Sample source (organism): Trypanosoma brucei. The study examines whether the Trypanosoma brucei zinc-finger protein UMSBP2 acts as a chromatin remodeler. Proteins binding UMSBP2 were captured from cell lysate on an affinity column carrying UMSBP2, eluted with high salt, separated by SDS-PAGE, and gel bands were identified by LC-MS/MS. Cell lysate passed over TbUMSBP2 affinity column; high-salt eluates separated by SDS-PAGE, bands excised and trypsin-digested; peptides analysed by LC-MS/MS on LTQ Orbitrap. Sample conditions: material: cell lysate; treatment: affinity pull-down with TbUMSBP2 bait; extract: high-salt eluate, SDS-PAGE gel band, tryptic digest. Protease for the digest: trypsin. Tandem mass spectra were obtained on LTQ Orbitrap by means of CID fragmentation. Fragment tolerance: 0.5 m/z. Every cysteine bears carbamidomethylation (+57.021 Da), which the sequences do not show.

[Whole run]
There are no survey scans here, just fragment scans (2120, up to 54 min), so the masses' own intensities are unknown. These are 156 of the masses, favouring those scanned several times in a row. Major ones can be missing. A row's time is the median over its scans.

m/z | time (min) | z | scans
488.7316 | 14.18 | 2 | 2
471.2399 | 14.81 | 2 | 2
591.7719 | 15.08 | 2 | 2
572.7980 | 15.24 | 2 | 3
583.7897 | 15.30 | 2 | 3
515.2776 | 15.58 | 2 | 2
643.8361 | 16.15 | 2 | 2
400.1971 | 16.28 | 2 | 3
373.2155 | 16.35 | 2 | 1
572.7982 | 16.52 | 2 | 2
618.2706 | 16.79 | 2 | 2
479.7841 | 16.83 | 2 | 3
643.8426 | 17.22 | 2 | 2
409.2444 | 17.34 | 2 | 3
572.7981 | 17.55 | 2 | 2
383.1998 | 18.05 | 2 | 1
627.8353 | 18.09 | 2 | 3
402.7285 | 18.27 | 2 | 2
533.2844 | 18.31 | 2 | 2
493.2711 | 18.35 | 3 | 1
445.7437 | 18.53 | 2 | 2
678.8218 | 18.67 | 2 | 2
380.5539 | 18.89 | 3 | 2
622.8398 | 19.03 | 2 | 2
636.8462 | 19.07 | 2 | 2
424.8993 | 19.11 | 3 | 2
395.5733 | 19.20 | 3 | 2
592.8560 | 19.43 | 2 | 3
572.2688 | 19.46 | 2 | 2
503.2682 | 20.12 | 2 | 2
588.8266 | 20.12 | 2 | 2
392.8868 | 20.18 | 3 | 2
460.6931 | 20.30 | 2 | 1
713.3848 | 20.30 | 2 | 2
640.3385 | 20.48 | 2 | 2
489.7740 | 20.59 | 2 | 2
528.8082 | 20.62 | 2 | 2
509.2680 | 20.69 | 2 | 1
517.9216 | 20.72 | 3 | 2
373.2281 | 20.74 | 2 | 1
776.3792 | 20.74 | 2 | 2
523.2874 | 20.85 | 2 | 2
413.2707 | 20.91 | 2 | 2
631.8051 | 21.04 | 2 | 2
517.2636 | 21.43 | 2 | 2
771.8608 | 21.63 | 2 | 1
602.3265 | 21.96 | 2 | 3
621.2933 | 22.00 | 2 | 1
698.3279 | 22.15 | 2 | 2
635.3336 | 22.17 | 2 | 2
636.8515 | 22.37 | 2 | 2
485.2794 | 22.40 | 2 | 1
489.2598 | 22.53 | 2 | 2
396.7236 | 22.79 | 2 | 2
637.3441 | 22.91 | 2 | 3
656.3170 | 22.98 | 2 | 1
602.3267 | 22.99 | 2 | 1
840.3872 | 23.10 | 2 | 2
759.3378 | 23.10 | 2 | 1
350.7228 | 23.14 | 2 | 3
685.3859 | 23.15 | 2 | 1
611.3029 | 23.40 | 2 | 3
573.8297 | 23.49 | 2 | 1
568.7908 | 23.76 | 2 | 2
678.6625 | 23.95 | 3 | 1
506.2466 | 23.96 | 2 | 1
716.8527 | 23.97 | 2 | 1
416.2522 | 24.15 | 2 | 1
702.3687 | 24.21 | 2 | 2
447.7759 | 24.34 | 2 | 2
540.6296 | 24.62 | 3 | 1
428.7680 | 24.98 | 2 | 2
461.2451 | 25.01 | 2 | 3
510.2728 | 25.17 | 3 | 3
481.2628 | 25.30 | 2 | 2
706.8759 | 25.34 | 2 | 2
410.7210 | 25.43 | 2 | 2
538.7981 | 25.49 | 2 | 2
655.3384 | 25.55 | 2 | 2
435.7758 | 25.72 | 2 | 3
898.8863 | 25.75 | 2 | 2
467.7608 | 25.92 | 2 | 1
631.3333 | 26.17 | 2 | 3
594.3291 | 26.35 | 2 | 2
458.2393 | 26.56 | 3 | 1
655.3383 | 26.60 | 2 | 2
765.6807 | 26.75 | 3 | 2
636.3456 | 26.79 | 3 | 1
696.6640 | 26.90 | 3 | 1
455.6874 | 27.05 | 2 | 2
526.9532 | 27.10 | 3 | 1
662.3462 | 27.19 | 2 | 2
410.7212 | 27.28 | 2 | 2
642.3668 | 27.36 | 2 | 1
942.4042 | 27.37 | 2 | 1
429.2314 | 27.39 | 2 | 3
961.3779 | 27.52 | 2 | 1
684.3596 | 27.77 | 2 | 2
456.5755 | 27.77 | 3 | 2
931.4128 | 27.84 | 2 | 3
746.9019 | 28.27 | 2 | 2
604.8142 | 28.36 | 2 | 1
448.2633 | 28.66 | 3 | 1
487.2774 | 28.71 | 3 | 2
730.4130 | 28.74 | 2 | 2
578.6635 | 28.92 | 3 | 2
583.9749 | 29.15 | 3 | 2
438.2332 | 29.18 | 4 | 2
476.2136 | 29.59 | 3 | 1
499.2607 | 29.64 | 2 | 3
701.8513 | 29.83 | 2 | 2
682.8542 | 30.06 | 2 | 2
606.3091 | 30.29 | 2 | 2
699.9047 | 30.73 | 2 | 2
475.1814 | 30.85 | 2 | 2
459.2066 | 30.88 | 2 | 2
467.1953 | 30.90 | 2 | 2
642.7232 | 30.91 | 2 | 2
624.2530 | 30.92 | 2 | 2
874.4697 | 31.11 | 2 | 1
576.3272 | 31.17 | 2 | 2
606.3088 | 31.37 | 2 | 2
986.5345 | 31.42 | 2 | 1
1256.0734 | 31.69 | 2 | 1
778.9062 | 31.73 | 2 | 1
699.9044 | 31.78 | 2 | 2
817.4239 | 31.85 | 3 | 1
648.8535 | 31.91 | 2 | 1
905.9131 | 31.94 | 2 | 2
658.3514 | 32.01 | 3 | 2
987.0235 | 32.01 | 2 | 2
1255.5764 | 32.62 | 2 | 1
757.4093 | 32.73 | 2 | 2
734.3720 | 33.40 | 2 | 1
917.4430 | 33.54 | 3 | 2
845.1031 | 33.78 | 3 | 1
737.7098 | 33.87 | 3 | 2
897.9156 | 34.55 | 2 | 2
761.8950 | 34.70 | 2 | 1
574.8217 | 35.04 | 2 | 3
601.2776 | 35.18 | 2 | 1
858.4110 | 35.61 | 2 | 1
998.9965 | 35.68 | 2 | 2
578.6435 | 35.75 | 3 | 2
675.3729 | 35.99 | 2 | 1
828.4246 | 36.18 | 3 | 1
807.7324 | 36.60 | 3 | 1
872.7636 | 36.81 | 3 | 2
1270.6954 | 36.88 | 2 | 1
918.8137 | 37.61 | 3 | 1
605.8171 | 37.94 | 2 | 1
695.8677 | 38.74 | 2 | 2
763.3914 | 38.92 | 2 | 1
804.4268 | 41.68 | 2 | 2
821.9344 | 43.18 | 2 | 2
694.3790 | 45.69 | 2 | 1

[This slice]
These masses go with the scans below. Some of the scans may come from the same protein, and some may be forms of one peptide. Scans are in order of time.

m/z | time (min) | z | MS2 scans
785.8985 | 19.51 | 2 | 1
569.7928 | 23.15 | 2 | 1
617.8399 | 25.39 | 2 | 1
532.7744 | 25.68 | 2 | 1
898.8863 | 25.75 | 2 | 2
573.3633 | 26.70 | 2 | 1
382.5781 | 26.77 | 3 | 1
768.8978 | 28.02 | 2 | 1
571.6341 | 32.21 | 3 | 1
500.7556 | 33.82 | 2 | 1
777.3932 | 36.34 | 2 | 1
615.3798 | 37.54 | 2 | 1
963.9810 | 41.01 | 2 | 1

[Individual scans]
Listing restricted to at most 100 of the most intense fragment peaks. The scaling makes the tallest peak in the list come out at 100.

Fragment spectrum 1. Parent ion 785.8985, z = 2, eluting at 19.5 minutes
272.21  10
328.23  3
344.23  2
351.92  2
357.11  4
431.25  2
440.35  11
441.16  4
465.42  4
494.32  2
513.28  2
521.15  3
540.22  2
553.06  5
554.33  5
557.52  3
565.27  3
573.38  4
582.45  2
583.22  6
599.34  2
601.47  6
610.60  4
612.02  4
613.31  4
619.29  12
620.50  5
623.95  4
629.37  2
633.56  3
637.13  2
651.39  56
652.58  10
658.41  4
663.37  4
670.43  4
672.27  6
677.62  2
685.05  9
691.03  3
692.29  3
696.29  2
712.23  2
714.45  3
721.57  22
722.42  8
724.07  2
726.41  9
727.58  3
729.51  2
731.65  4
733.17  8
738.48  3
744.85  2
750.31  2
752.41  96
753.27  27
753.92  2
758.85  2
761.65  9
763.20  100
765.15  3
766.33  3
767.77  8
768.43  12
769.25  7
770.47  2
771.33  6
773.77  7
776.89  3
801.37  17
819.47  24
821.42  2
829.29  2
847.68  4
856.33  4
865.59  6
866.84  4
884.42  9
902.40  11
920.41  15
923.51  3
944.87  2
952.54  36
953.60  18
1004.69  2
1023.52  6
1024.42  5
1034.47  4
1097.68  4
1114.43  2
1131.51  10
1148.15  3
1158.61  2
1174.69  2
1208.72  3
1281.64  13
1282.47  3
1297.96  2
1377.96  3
Likeliest peptide: TSSSGQASITPNPAPR, probability 0.99
Protein: Uncharacterized protein (Tb06.26G9.1070, Q586Z3)
Identified fragments: [(752.41, "y7"), (651.39, "y6"), (952.54, "y9"), (753.27, "y7 isotope"), (819.47, "b9"), (953.60, "y9 isotope"), (801.37, "b9-H2O"), (920.41, "b10"), (1281.64, "b14-H2O"), (619.29, "b7"), (902.40, "b10-H2O"), (440.35, "y4"), (1131.51, "b12"), (272.21, "y2"), (652.58, "y6 isotope"), (726.41, "y15-H2O++"), (1023.52, "y10"), (865.59, "y8"), (554.33, "y5"), (441.16, "y4 isotope"), (1208.72, "y12"), (1282.47, "b14-H2O isotope"), (1114.43, "b12-NH3")]

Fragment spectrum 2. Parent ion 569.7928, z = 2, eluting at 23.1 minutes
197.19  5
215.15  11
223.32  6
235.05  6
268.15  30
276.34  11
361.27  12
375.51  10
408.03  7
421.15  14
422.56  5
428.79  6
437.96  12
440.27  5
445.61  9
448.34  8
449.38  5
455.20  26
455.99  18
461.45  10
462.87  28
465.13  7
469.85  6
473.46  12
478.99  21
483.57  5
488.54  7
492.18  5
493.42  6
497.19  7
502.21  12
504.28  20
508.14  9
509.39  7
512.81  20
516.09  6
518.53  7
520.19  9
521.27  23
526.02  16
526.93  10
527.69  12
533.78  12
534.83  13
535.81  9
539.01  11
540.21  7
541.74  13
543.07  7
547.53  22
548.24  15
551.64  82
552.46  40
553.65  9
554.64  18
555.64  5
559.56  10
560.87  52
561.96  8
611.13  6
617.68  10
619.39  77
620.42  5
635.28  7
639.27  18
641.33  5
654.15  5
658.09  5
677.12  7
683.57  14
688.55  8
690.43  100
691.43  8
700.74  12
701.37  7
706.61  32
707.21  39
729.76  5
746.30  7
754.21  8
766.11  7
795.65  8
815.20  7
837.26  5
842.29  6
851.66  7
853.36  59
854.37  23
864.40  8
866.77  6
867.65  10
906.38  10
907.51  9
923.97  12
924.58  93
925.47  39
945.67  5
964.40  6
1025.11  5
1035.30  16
Likeliest peptide: LTAYADEVTR, probability 0.99
Protein: Nucleoside diphosphate kinase, putative (Tb04.2L9.1240, Q581Q9)
Identified fragments: [(690.43, "y6"), (924.58, "y8"), (619.39, "y5"), (853.36, "y7"), (560.87, "precursor-H2O++"), (925.47, "y8 isotope"), (268.15, "b3-H2O"), (462.87, "y8++"), (854.37, "y7 isotope"), (504.28, "y4"), (276.34, "y2"), (215.15, "b2"), (375.51, "y3"), (520.19, "b5"), (691.43, "y6 isotope"), (635.28, "b6"), (746.30, "b7-H2O"), (964.40, "b9"), (197.19, "b2-H2O"), (620.42, "y5 isotope")]

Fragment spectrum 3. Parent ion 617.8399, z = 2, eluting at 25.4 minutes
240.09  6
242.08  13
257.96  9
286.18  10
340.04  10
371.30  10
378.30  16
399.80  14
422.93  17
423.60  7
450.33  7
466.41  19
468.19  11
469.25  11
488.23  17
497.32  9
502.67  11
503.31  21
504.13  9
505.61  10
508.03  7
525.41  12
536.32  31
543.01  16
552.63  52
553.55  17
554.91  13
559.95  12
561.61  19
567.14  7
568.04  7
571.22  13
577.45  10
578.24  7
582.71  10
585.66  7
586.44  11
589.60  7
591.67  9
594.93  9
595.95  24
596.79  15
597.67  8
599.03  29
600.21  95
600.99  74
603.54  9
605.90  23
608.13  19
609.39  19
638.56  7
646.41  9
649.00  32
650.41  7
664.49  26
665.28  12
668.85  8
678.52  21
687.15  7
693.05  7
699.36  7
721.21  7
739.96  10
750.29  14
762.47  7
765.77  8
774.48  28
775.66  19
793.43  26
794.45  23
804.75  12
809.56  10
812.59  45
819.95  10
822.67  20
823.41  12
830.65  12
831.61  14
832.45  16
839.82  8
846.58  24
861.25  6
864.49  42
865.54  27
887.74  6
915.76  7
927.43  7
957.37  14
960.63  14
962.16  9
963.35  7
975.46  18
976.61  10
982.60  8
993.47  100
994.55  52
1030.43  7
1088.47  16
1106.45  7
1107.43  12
Likeliest peptide: LQEAEKIFEK, probability 0.99
Protein: Paraflagellar rod component (25N14.185, Q586J7)
Identified fragments: [(993.47, "y8"), (994.55, "y8 isotope"), (812.59, "b7"), (864.49, "y7"), (536.32, "y4"), (865.54, "y7 isotope"), (793.43, "y6"), (664.49, "y5"), (571.22, "b5"), (242.08, "b2"), (371.30, "b3"), (646.41, "y5-H2O"), (497.32, "y8++"), (699.36, "b6")]

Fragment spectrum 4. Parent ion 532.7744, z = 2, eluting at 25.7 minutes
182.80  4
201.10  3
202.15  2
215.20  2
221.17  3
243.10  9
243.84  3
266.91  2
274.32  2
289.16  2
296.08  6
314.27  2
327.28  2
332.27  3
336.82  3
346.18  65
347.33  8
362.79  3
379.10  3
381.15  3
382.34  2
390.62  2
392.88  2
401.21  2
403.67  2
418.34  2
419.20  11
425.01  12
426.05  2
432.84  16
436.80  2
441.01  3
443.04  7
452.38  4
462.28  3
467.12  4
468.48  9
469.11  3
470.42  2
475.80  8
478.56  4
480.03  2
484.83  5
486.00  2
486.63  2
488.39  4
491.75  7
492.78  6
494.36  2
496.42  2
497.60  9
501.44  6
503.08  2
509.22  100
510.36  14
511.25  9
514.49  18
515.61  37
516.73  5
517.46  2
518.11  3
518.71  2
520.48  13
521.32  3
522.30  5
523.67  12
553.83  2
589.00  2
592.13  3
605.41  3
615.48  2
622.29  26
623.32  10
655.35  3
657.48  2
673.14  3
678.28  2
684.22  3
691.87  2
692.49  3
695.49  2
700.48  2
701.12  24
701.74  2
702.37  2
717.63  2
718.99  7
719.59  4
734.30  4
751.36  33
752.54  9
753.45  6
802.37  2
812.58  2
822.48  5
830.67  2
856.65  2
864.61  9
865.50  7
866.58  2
Likeliest peptide: EAIELYGNR, probability 0.99
Protein: Paraflagellar rod component (25N14.185, Q586J7)
Identified fragments: [(509.22, "y4"), (346.18, "y3"), (751.36, "y6"), (622.29, "y5"), (432.84, "y7++"), (510.36, "y4 isotope"), (523.67, "precursor-H2O++"), (623.32, "y5 isotope"), (468.48, "y8++"), (752.54, "y6 isotope"), (864.61, "y7"), (296.08, "b3-H2O"), (734.30, "y6-NH3"), (201.10, "b2"), (314.27, "b3")]

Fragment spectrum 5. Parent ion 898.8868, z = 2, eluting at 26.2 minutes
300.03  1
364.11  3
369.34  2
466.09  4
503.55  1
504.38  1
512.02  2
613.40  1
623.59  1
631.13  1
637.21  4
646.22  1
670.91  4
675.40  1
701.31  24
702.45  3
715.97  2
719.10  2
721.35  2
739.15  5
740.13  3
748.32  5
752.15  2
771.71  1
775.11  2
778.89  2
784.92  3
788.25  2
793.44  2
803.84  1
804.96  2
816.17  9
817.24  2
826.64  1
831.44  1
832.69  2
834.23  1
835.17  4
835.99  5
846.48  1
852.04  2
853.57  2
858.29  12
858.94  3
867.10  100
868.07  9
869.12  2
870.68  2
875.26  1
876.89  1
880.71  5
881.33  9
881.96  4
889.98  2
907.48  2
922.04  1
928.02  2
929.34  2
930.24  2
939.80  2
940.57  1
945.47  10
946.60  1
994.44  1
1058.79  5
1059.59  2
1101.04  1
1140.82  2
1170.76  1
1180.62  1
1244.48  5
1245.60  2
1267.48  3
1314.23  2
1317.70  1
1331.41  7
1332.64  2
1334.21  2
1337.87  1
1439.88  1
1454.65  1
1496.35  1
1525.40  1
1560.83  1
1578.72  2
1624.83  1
Likeliest peptide: no reliable match

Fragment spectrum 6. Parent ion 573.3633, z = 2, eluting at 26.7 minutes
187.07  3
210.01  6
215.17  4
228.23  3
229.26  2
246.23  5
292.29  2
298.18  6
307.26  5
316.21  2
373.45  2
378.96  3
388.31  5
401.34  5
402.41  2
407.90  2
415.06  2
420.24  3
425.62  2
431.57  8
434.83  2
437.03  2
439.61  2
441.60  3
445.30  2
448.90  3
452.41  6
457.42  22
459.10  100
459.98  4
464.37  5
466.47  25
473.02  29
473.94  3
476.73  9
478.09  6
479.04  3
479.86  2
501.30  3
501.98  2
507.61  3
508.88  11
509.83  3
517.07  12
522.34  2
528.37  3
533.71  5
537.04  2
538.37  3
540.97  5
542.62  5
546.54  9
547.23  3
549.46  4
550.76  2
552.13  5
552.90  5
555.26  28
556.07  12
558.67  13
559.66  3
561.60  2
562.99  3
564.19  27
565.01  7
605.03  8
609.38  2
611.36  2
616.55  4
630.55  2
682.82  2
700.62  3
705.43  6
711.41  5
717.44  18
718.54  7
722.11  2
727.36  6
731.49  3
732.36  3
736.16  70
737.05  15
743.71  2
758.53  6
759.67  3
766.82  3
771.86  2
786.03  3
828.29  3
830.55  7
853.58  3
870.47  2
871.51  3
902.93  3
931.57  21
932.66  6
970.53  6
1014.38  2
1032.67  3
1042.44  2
Likeliest peptide: ITTLTVELKK, probability 0.99
Protein: Paraflagellar rod component (25N14.185, Q586J7)
Identified fragments: [(564.19, "precursor-H2O++"), (466.47, "y8++"), (457.42, "y8-H2O++"), (931.57, "y8"), (717.44, "y6"), (517.07, "y9++"), (718.54, "y6 isotope"), (830.55, "y7"), (932.66, "y8 isotope"), (298.18, "b3-H2O"), (388.31, "y3"), (401.34, "a4"), (215.17, "b2"), (871.51, "b8"), (853.58, "b8-H2O"), (1032.67, "y9"), (316.21, "b3"), (611.36, "b6-H2O")]

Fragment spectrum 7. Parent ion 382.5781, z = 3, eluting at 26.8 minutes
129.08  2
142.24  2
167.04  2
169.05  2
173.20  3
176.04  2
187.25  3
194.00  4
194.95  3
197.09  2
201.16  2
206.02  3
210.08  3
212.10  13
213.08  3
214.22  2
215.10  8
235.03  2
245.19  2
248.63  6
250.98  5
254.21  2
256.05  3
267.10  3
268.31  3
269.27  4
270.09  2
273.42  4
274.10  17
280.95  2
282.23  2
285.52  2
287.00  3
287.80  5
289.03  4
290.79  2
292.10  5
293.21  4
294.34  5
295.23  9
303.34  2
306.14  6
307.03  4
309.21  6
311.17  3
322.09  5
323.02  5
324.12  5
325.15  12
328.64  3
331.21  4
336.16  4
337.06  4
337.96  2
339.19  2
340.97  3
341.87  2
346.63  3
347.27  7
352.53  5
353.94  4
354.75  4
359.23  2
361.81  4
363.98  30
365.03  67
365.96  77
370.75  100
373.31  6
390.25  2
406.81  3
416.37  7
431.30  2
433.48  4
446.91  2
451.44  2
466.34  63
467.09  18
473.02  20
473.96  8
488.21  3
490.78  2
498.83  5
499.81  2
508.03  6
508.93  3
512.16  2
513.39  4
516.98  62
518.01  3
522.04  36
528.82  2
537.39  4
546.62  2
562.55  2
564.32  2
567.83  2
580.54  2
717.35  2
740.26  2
Same neutral mass as scan 6, in a different charge state and at about the same time. Recurring here: scan 6's b2, y8++ and y9++.
Likeliest peptide: ITTLTVELKK, probability 0.80; alternatively anything else, probability 0.20
Protein: Paraflagellar rod component (25N14.185, Q586J7), if the peptide is right
Identified fragments: [(370.75, "b7-H2O++"), (466.34, "y8++"), (516.98, "y9++"), (215.10, "b2")]

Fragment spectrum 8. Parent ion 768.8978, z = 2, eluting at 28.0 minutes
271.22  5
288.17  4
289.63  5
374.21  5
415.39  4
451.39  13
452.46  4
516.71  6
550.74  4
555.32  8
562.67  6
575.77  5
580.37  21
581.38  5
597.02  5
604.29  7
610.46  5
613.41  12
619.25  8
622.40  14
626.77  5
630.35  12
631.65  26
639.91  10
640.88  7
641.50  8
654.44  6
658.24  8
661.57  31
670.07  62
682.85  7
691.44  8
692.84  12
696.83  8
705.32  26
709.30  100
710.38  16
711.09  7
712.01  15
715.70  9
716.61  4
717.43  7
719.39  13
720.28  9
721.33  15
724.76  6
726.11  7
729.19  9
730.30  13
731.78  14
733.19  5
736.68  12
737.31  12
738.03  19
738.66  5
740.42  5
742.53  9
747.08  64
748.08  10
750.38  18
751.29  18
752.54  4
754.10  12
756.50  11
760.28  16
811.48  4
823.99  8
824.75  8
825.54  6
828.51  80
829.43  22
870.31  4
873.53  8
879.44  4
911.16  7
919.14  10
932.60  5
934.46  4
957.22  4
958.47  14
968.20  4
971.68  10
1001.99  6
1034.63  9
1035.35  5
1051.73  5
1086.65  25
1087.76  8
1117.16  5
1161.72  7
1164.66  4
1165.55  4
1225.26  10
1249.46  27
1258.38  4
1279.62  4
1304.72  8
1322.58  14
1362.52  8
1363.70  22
Likeliest peptide: VVPNRFDEEYIR, probability 0.99
Protein: Paraflagellar rod component (25N14.185, Q586J7)
Identified fragments: [(709.30, "y5"), (828.51, "b7"), (670.07, "y10++"), (1249.46, "b10"), (1086.65, "b9"), (829.43, "b7 isotope"), (580.37, "y4"), (710.38, "y5 isotope"), (760.28, "precursor-H2O++"), (451.39, "y3"), (719.39, "y11++"), (971.68, "y7"), (1087.76, "b9 isotope"), (691.44, "y5-H2O"), (271.22, "y2-NH3"), (581.38, "y4 isotope"), (452.46, "y3 isotope"), (811.48, "b7-NH3"), (288.17, "y2")]

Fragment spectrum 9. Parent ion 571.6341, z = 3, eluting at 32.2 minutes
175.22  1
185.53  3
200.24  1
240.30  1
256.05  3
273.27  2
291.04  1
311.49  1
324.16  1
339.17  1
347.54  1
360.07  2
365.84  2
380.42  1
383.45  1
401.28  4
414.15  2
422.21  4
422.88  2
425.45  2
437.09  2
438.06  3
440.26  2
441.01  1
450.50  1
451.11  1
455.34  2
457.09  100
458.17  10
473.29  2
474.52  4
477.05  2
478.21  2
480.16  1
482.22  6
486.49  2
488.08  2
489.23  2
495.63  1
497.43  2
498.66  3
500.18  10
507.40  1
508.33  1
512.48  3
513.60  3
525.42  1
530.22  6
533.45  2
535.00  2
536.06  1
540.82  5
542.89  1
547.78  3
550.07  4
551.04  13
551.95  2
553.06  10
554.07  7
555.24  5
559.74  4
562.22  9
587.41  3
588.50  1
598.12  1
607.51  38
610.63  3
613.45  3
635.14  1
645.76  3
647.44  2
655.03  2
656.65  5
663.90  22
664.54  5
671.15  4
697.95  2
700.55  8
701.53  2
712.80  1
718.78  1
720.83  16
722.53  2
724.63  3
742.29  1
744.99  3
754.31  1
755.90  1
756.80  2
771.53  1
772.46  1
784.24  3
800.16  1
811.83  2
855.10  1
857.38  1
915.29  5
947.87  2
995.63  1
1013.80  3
Likeliest peptide: DSALLLEDRLGEPER, probability 0.99
Protein: Paraflagellar rod component (25N14.185, Q586J7)
Identified fragments: [(607.51, "y10++"), (663.90, "y11++"), (720.83, "y12++"), (551.04, "y9++"), (500.18, "b5"), (700.55, "y6"), (482.22, "b5-H2O"), (530.22, "y4"), (401.28, "y3"), (587.41, "y5"), (256.05, "b3-H2O"), (613.45, "b6"), (486.49, "y8++"), (701.53, "y6 isotope"), (588.50, "y5 isotope")]

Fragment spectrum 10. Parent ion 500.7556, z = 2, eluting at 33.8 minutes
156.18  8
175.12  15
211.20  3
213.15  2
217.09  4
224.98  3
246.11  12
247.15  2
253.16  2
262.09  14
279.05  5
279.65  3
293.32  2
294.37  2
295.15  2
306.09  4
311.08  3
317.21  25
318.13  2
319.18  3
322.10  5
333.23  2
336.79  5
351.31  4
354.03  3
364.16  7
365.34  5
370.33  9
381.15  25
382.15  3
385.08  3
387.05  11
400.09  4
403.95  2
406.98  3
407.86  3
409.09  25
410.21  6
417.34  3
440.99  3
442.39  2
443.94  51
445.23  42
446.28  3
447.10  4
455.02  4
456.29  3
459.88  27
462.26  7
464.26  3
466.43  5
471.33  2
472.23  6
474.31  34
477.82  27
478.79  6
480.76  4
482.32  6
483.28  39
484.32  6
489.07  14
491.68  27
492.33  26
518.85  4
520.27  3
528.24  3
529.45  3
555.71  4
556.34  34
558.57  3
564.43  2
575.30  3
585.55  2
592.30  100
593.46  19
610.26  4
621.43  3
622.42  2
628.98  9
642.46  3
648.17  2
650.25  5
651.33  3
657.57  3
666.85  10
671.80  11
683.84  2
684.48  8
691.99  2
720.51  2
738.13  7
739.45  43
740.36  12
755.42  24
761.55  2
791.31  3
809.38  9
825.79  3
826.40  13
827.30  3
Likeliest peptide: GGFFFQAAR, probability 0.99
Protein: Paraflagellar rod component (25N14.185, Q586J7)
Identified fragments: [(592.30, "y5"), (443.94, "y7++"), (739.45, "y6"), (445.23, "y4"), (556.34, "b5"), (491.68, "precursor-H2O++"), (317.21, "y3"), (409.09, "b4"), (381.15, "a4"), (755.42, "b7"), (593.46, "y5 isotope"), (175.12, "y1"), (262.09, "b3"), (826.40, "b8"), (246.11, "y2"), (740.36, "y6 isotope"), (370.33, "y6++"), (809.38, "b8-NH3"), (410.21, "b4 isotope"), (575.30, "y5-NH3"), (446.28, "y4 isotope"), (827.30, "b8 isotope")]

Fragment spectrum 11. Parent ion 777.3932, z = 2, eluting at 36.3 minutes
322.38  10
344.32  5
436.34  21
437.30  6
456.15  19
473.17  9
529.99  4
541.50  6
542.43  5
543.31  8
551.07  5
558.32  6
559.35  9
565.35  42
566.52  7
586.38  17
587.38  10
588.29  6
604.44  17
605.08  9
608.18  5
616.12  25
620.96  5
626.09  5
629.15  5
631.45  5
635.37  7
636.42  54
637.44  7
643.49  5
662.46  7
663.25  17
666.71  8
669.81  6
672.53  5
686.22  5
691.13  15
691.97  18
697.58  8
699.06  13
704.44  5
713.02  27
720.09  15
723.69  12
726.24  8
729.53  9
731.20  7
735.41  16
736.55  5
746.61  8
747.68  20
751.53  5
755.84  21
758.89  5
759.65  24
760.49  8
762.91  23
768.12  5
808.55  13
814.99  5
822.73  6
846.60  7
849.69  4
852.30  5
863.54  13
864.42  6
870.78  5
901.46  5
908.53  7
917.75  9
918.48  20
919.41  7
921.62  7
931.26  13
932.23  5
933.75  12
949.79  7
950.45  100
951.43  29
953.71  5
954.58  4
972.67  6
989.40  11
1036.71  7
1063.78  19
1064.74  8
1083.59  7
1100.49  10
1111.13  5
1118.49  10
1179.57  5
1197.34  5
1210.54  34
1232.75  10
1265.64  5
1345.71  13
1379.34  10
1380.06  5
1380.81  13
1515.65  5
Likeliest peptide: TGGQFISQVAENFR, probability 0.99
Protein: Autophagy-related protein 27 (Tb06.4F7.440, Q585Z2)
Identified fragments: [(950.45, "y8"), (636.42, "y5"), (565.35, "y4"), (1210.54, "y10"), (951.43, "y8 isotope"), (436.34, "y3"), (918.48, "b9"), (1063.78, "y9"), (586.38, "b6-H2O"), (604.44, "b6"), (735.41, "y6"), (863.54, "y7"), (989.40, "b10"), (1118.49, "b11"), (1100.49, "b11-H2O"), (1232.75, "b12"), (322.38, "y2"), (473.17, "b5-H2O"), (1064.74, "y9 isotope"), (637.44, "y5 isotope"), (566.52, "y4 isotope"), (919.41, "b9 isotope"), (972.67, "b10-NH3"), (437.30, "y3 isotope"), (864.42, "y7 isotope"), (344.32, "b4"), (736.55, "y6 isotope"), (901.46, "b9-NH3")]

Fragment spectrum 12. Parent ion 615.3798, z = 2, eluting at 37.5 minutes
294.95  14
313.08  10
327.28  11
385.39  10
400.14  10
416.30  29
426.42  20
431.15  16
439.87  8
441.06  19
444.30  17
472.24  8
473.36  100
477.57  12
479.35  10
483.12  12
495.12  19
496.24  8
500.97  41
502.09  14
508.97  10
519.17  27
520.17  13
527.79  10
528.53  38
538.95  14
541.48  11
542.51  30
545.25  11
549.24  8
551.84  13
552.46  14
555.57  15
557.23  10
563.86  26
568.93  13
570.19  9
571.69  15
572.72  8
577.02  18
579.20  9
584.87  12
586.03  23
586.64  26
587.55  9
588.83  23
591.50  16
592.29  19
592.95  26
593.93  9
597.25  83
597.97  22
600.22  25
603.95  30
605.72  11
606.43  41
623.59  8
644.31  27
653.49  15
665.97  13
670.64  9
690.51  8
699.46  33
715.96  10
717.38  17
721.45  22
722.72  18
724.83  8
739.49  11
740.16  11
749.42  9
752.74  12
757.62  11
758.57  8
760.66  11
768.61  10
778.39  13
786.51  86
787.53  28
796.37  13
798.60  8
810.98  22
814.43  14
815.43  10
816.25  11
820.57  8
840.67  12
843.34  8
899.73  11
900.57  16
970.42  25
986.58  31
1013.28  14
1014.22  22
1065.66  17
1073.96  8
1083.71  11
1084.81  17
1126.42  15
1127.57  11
Likeliest peptide: VGSSLSLLGGVIK, probability 0.99
Protein: Nucleoside diphosphate kinase, putative (Tb04.2L9.1240, Q581Q9)
Identified fragments: [(473.36, "y5"), (786.51, "y8"), (606.43, "precursor-H2O++"), (699.46, "y7"), (986.58, "y10"), (416.30, "y4"), (787.53, "y8 isotope"), (644.31, "b7"), (1065.66, "b12-H2O"), (444.30, "b5"), (814.43, "b9"), (1083.71, "b12"), (313.08, "b4-H2O")]

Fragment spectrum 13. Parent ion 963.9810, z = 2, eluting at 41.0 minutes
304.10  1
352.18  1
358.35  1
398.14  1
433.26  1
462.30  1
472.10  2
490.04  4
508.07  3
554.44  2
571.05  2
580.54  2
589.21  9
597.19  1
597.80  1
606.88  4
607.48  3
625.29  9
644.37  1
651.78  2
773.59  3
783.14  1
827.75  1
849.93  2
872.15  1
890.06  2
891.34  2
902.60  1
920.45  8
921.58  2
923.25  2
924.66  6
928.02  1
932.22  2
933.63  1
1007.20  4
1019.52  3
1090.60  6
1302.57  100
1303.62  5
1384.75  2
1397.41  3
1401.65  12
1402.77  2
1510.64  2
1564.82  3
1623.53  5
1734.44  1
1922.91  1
Likeliest peptide: SSSTYVPDAVFENLIER, probability 0.99
Protein: Paraflagellar rod component (25N14.185, Q586J7)
Identified fragments: [(1302.57, "y11"), (1401.65, "y12"), (625.29, "b6"), (920.45, "y7"), (1090.60, "y9"), (1303.62, "y11 isotope"), (1623.53, "b15"), (1007.20, "b10"), (1564.82, "y13"), (607.48, "b6-H2O"), (1397.41, "b13"), (1019.52, "y8"), (773.59, "y6"), (508.07, "b5-H2O"), (891.34, "b9-NH3"), (921.58, "y7 isotope"), (1402.77, "y12 isotope"), (1510.64, "b14"), (304.10, "y2"), (644.37, "y5")]

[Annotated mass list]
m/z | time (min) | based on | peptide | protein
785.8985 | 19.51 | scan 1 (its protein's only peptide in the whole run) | TSSSGQASITPNPAPR | Uncharacterized protein (Q586Z3) (rests on one peptide)
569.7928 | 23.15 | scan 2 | LTAYADEVTR | Nucleoside diphosphate kinase, putative (Q581Q9)
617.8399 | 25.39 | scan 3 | LQEAEKIFEK | 25N14.185
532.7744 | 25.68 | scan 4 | EAIELYGNR | 25N14.185
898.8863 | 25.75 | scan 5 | unlabelled | -
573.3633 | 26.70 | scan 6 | ITTLTVELKK | 25N14.185
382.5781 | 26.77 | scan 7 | ITTLTVELKK (uncertain) | 25N14.185, if the peptide is right
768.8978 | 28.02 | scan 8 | VVPNRFDEEYIR | 25N14.185
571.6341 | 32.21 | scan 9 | DSALLLEDRLGEPER | 25N14.185
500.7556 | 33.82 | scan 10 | GGFFFQAAR | 25N14.185
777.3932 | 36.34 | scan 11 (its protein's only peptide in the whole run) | TGGQFISQVAENFR | Tb06.4F7.440 (rests on one peptide)
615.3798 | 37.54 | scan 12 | VGSSLSLLGGVIK | Nucleoside diphosphate kinase, putative (Q581Q9)
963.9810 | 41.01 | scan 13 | SSSTYVPDAVFENLIER | 25N14.185

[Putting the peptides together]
- Scans 2 and 12: 2 peptides of Nucleoside diphosphate kinase, putative (Tb04.2L9.1240, Q581Q9). These scans cover residues 65-87 of its 349 residues.
- Scans 3, 4, 6, 8, 9, 10 and 13: 7 peptides of Paraflagellar rod component (25N14.185, Q586J7). These scans cover residues 25-36, 39-48, 139-147, 151-165, 172-180, 194-203 and 300-316 of its 329 residues. Scan 7 may belong here too.